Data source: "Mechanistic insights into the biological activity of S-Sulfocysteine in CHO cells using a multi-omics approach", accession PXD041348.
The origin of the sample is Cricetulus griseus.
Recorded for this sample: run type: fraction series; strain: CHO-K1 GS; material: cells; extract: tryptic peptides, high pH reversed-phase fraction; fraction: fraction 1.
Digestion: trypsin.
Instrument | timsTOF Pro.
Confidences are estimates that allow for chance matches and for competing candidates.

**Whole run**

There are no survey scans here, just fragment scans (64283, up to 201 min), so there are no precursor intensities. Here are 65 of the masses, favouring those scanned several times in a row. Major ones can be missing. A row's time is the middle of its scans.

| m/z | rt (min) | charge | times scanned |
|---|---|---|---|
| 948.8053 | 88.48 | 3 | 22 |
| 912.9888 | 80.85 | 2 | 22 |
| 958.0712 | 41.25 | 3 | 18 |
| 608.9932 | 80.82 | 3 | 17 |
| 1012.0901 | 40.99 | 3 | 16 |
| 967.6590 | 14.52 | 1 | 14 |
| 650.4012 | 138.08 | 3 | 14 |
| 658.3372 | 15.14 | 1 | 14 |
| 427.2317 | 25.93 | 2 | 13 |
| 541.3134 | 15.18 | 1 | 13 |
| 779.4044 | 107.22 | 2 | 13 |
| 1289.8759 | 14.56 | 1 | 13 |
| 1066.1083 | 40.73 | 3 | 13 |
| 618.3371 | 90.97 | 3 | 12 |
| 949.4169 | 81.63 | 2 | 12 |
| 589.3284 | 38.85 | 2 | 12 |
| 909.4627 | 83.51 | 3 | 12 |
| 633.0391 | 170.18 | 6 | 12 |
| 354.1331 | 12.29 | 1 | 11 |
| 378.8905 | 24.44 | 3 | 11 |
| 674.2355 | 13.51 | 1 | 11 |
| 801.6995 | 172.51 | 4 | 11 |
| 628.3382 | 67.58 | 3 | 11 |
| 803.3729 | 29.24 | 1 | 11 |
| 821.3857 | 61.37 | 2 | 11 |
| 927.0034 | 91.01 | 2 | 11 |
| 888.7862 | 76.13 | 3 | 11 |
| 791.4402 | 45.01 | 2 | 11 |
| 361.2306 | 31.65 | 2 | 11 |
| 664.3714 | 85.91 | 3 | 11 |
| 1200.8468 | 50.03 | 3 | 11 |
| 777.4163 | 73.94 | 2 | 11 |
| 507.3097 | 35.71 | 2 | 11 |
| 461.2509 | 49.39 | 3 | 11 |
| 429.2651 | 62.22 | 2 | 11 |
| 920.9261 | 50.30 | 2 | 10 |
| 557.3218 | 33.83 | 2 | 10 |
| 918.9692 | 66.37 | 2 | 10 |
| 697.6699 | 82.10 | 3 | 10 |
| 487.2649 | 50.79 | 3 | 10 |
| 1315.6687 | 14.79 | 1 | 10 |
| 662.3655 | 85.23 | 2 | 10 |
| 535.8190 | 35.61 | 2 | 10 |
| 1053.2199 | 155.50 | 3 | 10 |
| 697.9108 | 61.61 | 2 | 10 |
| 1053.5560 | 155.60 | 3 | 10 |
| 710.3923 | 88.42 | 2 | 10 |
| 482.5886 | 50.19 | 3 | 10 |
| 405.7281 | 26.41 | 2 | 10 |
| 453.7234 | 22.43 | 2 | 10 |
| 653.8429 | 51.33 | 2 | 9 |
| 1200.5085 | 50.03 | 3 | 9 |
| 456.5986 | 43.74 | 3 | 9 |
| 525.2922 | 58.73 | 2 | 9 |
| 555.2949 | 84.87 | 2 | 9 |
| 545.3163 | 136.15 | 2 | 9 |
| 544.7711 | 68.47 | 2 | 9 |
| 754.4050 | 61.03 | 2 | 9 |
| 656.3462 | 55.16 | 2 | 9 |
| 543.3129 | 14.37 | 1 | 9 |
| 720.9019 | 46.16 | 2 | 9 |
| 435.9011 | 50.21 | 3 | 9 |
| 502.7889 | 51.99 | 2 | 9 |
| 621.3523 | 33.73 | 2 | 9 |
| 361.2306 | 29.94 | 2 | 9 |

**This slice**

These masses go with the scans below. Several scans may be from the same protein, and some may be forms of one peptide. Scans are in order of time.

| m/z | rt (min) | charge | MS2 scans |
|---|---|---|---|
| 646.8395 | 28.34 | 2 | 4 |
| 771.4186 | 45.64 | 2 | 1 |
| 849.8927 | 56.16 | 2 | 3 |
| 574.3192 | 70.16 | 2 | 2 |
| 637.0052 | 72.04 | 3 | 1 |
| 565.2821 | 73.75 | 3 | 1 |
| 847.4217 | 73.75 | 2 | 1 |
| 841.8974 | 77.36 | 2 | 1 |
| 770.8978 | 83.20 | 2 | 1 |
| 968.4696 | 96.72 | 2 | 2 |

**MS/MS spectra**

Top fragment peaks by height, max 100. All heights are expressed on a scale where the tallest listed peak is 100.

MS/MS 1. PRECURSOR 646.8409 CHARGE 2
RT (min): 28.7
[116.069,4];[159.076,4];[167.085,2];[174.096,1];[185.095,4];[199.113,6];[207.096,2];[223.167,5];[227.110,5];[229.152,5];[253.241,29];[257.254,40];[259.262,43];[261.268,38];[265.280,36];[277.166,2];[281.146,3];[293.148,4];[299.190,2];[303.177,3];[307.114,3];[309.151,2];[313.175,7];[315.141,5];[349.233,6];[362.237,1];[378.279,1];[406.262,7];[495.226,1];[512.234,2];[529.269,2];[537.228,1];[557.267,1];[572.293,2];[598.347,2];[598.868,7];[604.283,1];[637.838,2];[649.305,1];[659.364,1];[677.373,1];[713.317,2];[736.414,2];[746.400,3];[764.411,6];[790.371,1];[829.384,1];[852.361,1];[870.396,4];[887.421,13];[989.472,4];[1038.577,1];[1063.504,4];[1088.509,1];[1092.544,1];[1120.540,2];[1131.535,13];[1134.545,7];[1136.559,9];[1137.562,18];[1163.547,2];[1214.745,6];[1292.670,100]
First choice: [TMTpro]-TPSSSPEQR [0.90]
Identified fragments:
y2 303.18
y4 529.27
y7 790.37
y8 887.42
b1 406.26
b4 677.37
b5 764.41
y8-NH3 870.40
b4-H2O 659.36
b5-H2O 746.40
a5 736.41
p-H2O(2+) 637.84
p 1292.67

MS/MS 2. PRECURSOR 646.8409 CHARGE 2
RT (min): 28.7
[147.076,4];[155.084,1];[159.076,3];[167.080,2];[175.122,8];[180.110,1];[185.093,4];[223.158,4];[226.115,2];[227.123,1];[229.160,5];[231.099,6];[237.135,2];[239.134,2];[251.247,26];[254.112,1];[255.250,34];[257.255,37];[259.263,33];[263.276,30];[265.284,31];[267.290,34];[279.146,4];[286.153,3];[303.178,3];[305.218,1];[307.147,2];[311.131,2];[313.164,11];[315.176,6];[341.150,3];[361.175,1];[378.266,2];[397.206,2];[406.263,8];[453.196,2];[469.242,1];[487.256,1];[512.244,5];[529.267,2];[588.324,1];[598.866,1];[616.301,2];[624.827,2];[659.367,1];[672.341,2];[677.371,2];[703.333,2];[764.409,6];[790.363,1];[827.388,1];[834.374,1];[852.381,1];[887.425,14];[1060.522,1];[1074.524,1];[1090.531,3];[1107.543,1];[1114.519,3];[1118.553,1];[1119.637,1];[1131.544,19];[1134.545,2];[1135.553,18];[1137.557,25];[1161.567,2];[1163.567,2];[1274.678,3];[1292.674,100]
Same precursor as scan 1 and at about the same time. The peaks in common include scan 1's b1, b4, b5, y2, y4, y7 and y8.
First choice: [TMTpro]-TPSSSPEQR [0.90]
Identified fragments:
y1 175.12
y2 303.18
y4 529.27
y5 616.30
y6 703.33
y7 790.36
y8 887.43
b1 406.26
b4 677.37
b5 764.41
b8 1118.55
y2-NH3 286.15
y4-NH3 512.24
b4-H2O 659.37
a1 378.27
p 1292.67

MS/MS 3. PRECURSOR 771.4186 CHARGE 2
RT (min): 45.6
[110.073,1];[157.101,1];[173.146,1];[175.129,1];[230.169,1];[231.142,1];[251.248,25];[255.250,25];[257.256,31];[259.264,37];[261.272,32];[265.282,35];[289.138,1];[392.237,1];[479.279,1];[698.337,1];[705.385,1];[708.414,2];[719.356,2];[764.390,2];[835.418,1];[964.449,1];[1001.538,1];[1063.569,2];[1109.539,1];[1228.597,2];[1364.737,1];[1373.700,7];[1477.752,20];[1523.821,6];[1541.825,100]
First choice: [TMTpro]-SSPEEEQK[TMTpro] [0.45]
Identified fragments:
y3 708.41
y6 1063.57
b2 479.28
b4 705.39
p 1541.83

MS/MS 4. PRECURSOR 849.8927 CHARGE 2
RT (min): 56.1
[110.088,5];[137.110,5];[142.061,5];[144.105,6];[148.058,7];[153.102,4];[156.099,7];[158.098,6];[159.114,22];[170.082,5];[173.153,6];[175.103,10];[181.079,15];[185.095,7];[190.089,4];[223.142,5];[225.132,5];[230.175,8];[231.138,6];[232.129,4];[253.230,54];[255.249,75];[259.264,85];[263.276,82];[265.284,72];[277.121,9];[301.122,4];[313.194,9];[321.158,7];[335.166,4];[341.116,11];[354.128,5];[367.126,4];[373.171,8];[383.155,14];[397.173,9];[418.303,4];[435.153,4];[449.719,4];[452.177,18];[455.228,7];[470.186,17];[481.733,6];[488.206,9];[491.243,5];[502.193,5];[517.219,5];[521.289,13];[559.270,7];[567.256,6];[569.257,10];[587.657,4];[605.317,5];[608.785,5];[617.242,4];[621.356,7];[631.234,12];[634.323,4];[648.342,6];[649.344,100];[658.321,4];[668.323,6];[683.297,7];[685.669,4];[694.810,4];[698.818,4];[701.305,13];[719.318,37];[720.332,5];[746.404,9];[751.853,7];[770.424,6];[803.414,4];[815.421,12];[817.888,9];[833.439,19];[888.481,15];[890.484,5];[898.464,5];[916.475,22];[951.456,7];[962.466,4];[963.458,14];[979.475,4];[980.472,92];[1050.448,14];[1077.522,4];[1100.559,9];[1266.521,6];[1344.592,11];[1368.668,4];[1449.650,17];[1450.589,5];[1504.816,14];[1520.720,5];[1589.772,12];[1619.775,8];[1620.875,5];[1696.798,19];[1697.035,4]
First choice: [TMTpro]-TDQPSM[Oxidation]PSDTSVN [0.99]
Identified fragments:
y2 232.13
y7 719.32
y10 1050.45
b2 521.29
b3 649.34
b4 746.40
b5 833.44
b6 980.47
b7 1077.52
y5-H2O 517.22
y7-H2O 701.31
b5-H2O 815.42
b6-CH4SO 916.48
b6-H2O 962.47
b6-NH3 963.46
b8-CH4SO 1100.56
b11-H2O 1449.65
a3 621.36

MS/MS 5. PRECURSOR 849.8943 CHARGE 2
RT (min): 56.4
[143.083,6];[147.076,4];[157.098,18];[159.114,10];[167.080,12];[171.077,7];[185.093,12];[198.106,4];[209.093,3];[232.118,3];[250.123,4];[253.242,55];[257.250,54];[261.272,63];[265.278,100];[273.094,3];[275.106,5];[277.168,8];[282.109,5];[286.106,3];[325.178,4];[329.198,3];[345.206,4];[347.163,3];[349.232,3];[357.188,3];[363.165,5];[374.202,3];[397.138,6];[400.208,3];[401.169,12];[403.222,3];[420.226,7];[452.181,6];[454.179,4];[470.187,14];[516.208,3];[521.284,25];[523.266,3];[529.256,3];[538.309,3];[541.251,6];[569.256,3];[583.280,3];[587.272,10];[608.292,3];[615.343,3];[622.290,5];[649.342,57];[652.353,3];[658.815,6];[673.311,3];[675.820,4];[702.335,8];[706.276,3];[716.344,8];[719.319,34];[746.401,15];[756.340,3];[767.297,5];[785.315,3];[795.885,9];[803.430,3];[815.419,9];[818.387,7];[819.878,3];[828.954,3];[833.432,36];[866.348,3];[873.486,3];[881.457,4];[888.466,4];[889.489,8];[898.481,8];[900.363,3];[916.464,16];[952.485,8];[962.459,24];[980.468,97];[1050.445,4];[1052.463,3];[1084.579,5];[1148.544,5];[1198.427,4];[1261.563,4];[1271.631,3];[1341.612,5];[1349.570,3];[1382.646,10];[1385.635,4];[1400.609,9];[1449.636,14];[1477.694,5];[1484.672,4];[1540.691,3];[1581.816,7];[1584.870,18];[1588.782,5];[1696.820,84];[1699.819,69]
First choice: [TMTpro]-TDQPSM[Oxidation]PSDTSVN [0.50]
Identified fragments:
y7 719.32
y8 866.35
y10 1050.45
b2 521.28
b3 649.34
b4 746.40
b5 833.43
b6 980.47
b5-H2O 815.42
b6-CH4SO 916.46
b6-H2O 962.46
b9-H2O 1261.56
b11-H2O 1449.64
PSDT internal 401.17
PSM[Oxidation]PS internal 516.21

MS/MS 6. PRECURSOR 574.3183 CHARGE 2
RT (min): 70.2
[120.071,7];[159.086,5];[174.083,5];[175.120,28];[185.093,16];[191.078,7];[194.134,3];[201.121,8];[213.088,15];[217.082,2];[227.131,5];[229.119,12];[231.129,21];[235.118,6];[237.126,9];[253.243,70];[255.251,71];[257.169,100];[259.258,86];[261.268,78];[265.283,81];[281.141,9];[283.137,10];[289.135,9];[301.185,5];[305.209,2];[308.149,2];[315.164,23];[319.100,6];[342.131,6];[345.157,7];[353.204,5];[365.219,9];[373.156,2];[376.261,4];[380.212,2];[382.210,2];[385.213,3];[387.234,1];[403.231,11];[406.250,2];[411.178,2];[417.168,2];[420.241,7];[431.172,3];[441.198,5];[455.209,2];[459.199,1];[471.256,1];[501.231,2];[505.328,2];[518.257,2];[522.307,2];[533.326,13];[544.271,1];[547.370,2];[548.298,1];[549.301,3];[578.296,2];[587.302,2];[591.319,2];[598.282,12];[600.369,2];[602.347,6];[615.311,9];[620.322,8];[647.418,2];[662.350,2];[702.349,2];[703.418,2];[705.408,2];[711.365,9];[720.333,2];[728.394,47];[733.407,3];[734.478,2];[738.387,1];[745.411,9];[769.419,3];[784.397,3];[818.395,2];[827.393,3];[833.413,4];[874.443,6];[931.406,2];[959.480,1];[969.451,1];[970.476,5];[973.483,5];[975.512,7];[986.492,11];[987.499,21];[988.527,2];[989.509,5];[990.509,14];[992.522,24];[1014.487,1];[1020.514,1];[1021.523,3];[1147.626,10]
First choice: [TMTpro]-DLPDEVR [0.99]
Identified fragments:
y1 175.12
y3 403.23
y4 518.26
y5 615.31
y6 728.39
b1 420.24
b2 533.33
b4 745.41
b5 874.44
y4-NH3 501.23
y5-NH3 598.28
y6-NH3 711.37
a2 505.33
p 1147.63

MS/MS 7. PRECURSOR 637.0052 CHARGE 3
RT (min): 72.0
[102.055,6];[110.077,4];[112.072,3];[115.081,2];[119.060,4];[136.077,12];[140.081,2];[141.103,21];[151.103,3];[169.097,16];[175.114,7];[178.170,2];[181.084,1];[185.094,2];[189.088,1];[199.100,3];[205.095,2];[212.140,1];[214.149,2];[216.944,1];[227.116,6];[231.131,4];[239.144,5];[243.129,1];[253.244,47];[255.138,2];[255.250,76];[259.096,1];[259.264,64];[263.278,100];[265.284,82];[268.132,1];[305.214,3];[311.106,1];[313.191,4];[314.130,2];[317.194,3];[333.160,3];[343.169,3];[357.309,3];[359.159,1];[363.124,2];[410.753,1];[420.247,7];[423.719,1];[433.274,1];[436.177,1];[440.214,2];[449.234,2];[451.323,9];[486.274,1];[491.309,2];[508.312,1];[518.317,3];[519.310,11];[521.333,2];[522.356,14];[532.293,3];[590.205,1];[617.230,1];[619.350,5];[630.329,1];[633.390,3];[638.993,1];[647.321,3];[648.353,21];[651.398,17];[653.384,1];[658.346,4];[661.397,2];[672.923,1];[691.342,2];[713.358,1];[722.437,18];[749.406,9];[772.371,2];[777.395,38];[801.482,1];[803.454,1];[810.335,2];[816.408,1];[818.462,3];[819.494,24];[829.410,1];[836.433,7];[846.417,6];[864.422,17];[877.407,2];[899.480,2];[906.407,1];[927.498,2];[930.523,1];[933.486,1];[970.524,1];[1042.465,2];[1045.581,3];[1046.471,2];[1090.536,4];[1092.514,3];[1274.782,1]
First choice: [TMTpro]-DVEESPEPAEAK[TMTpro] [0.99]
Identified fragments:
y1 451.32
y2 522.36
y3 651.40
y4 722.44
y5 819.49
y7 1045.58
b1 420.25
b2 519.31
b3 648.35
b4 777.40
b5 864.42
b7 1090.54
y3-H2O 633.39
y3-H2O(2+) 317.19
y5-H2O 801.48
y6-H2O 930.52
b5-H2O 846.42
a2 491.31
a5 836.43
imm(E) 102.06
intact tag 305.21

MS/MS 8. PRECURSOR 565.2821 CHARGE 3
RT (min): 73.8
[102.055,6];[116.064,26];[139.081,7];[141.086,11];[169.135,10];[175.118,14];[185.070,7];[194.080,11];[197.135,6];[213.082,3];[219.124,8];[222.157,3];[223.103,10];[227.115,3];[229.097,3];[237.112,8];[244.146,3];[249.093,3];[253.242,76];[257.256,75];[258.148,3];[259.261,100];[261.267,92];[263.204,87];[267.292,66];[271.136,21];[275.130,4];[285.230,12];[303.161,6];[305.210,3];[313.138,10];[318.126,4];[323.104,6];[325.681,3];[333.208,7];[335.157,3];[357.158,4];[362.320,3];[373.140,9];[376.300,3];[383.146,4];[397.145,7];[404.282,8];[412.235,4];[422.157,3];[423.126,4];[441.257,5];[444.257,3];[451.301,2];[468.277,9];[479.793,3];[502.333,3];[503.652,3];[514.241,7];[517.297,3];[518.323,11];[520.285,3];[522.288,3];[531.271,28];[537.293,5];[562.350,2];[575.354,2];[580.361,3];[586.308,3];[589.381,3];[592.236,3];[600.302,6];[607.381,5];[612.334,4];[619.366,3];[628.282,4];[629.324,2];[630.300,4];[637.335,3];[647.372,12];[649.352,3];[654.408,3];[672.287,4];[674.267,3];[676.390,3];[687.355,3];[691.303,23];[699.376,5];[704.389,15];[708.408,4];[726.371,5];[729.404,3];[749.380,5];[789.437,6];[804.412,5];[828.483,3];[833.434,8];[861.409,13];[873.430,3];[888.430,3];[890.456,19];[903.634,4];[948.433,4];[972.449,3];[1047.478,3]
First choice: [TMTpro]-VNEGEGIC[Carbamidomethyl]PVC[Carbamidomethyl]R [0.99]
Identified fragments:
y1 175.12
y4 531.27
y5 691.30
y7 861.41
y9 1047.48
b1 404.28
b2 518.32
b3 647.37
b4 704.39
b5 833.43
b6 890.46
y2-NH3 318.13
y4-NH3 514.24
y5-NH3 674.27
y8-H2O 972.45
b4-NH3 687.36
b6-NH3 873.43
a3 619.37
imm(E) 102.06

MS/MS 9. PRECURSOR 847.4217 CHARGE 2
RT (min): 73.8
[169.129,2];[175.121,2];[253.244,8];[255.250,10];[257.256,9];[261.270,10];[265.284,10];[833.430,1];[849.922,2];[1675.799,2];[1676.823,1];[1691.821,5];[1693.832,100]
First choice: [TMTpro]-VNEGEGIC[Carbamidomethyl]PVC[Carbamidomethyl]R [0.60]
Identified fragments:
y1 175.12
b5 833.43
p 1693.83

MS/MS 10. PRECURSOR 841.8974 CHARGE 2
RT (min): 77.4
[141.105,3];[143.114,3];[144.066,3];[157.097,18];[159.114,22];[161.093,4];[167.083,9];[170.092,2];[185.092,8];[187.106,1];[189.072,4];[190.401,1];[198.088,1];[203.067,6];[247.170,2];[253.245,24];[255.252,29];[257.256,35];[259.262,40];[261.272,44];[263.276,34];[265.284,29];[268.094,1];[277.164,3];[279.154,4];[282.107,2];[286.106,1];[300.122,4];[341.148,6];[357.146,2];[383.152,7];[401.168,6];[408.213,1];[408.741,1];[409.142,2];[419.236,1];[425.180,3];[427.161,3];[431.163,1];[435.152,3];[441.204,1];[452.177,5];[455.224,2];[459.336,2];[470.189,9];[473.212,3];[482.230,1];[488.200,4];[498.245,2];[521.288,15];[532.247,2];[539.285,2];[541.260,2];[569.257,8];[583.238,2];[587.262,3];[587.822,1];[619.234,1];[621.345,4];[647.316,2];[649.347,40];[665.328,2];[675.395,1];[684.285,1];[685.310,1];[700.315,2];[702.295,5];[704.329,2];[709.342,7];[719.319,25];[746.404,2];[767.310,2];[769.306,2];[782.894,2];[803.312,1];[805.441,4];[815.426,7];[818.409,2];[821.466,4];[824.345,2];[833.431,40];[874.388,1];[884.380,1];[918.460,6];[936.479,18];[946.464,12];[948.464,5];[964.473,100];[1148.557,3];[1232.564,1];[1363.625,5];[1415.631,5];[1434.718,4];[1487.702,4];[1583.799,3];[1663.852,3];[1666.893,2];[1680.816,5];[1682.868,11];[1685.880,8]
Relative to scan 4, this peptide measures about 15.99 Da lighter. Shared peaks include scan 4's b2, b3, b4, b5 and y7. Moved by the same mass: that scan's b6 to 964.47.
First choice: [TMTpro]-TDQPSMPSDTSVN [0.99]
Identified fragments:
y7 719.32
b2 521.29
b3 649.35
b4 746.40
b5 833.43
b6 964.47
b8 1148.56
y7-NH3 702.30
b5-H2O 815.43
b6-H2O 946.46
a5 805.44
a6 936.48
DQP internal 341.15
PSDT internal 401.17
PSDTS internal 488.20

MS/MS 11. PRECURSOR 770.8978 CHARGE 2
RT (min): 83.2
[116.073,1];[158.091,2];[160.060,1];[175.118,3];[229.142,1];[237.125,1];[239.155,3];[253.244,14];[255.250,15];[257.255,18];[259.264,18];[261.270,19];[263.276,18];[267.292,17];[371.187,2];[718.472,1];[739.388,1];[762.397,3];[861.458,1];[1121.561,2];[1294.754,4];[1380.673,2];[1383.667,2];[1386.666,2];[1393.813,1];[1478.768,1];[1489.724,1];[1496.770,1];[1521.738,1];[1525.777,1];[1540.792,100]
First choice: [TMTpro]-DVENVQTEFR [0.90]
Identified fragments:
y1 175.12
y9 1121.56
b4 762.40
b5 861.46
y1-NH3 158.09
p 1540.79

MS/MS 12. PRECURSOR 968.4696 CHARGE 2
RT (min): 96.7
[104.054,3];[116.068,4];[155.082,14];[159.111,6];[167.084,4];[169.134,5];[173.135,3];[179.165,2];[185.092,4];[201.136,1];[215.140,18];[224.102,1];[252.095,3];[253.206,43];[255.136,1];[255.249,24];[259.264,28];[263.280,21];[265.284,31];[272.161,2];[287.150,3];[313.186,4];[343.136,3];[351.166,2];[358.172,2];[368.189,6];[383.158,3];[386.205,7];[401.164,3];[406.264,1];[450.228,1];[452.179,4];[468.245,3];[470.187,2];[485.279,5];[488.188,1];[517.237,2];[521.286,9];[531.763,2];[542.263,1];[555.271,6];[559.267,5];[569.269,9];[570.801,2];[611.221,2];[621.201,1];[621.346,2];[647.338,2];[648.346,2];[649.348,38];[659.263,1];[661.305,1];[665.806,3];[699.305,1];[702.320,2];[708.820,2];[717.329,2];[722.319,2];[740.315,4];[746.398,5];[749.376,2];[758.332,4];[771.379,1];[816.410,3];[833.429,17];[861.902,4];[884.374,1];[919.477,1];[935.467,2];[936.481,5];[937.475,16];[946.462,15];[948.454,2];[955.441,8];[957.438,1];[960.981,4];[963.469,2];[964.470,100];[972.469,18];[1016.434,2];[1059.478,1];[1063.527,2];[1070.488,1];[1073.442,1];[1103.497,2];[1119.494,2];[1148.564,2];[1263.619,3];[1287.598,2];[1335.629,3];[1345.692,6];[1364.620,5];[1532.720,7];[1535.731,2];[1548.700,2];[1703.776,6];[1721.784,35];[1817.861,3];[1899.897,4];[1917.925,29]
Against scan 10, the neutral mass is about 253.14 Da heavier. Shared peaks include scan 10's b2, b3, b4, b5, b6 and b8. Shifted by that mass: that scan's y7 to 972.47 (y10 here).
First choice: [TMTpro]-TDQPSMPSDTSVNGPV [0.99]
Identified fragments:
y2 215.14
y3 272.16
y4 386.21
y5 485.28
y10 972.47
y11 1103.50
y13 1287.60
b1 406.26
b2 521.29
b3 649.35
b4 746.40
b5 833.43
b6 964.47
b8 1148.56
b10 1364.62
b14 1721.78
y5-NH3 468.25
y6-NH3 555.27
y10-NH3 955.44
b5-NH3 816.41
b6-H2O 946.46
b12-H2O 1532.72
b14-H2O 1703.78
a3 621.35
a6 936.48
GP internal 155.08
PS internal 185.09
SVNG internal 358.17
PSDT internal 401.16
imm(M) 104.05

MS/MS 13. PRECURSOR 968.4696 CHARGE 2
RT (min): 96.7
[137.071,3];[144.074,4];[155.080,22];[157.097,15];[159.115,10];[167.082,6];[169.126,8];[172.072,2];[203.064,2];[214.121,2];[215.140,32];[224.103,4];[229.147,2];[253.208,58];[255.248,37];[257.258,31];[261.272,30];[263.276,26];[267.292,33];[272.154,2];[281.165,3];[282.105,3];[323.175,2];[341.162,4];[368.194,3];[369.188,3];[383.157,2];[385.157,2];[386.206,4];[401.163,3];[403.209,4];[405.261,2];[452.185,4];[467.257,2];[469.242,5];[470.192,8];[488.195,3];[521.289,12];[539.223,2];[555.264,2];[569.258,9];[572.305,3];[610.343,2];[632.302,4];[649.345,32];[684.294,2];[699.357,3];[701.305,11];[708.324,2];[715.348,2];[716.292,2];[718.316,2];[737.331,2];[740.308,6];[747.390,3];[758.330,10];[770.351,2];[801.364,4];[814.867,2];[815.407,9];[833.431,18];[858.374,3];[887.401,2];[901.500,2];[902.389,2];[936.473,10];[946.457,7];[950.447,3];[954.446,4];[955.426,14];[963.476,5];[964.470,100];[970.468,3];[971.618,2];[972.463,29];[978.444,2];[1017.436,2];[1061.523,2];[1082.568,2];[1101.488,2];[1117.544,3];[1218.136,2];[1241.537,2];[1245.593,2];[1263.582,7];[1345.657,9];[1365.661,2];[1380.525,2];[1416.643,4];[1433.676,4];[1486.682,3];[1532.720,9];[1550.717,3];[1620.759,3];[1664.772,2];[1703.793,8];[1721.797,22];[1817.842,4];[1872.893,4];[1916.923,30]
The same precursor as scan 12 and at about the same time. The peaks in common include that scan's b2, b3, b5, b6, b14, y2, y4 and y10.
First choice: [TMTpro]-TDQPSMPSDTSVNGPV [0.99]
Identified fragments:
y2 215.14
y4 386.21
y6 572.31
y10 972.46
b2 521.29
b3 649.35
b5 833.43
b6 964.47
b7 1061.52
b9 1263.58
b12 1550.72
b13 1664.77
b14 1721.80
y4-H2O 368.19
y9-NH3 858.37
y10-H2O 954.45
y10-NH3 955.43
b6-H2O 946.46
b12-H2O 1532.72
b14-H2O 1703.79
a6 936.47
PSDT internal 401.16
PSDTS internal 488.20

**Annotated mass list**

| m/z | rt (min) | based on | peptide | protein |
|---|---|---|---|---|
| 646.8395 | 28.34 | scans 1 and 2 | [TMTpro]-TPSSSPEQR | Ppp6r3 |
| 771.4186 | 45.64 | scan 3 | [TMTpro]-SSPEEEQK[TMTpro] (only a guess) | Tripartite motif-containing protein 30 (A0A061IBY0), if the peptide is right |
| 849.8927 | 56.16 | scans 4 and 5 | [TMTpro]-TDQPSM[Oxidation]PSDTSVN | Ppp6r3 |
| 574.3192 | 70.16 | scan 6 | [TMTpro]-DLPDEVR | Ppp6r3 |
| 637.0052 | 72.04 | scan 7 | [TMTpro]-DVEESPEPAEAK[TMTpro] | Ppp6r3 |
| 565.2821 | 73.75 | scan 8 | [TMTpro]-VNEGEGIC[Carbamidomethyl]PVC[Carbamidomethyl]R | a variant or close relative of Tripartite motif-containing protein 30 (A0A061IBY0) |
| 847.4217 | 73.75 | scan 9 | [TMTpro]-VNEGEGIC[Carbamidomethyl]PVC[Carbamidomethyl]R (uncertain) | a variant or close relative of Tripartite motif-containing protein 30 (A0A061IBY0), if the peptide is right |
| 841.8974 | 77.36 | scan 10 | [TMTpro]-TDQPSMPSDTSVN | Ppp6r3 |
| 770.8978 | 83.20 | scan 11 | [TMTpro]-DVENVQTEFR | Tripartite motif-containing protein 30 (A0A061IBY0) |
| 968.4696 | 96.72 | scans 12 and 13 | [TMTpro]-TDQPSMPSDTSVNGPV | Ppp6r3 |

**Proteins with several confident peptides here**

- Scans 1, 2, 4, 6, 7, 10, 12 and 13: 5 peptides of Protein phosphatase 6, regulatory subunit 3 (Ppp6r3, G3I5B3). These scans cover residues 487-493, 832-843 and 849-873 of its 873 residues. Scan 5 may belong here too.
- Scans 8 and 11: 2 peptides of Tripartite motif-containing protein 30 (H671_3g9750, A0A061IBY0) or of its close relatives. Scans 3 and 9 may belong here too.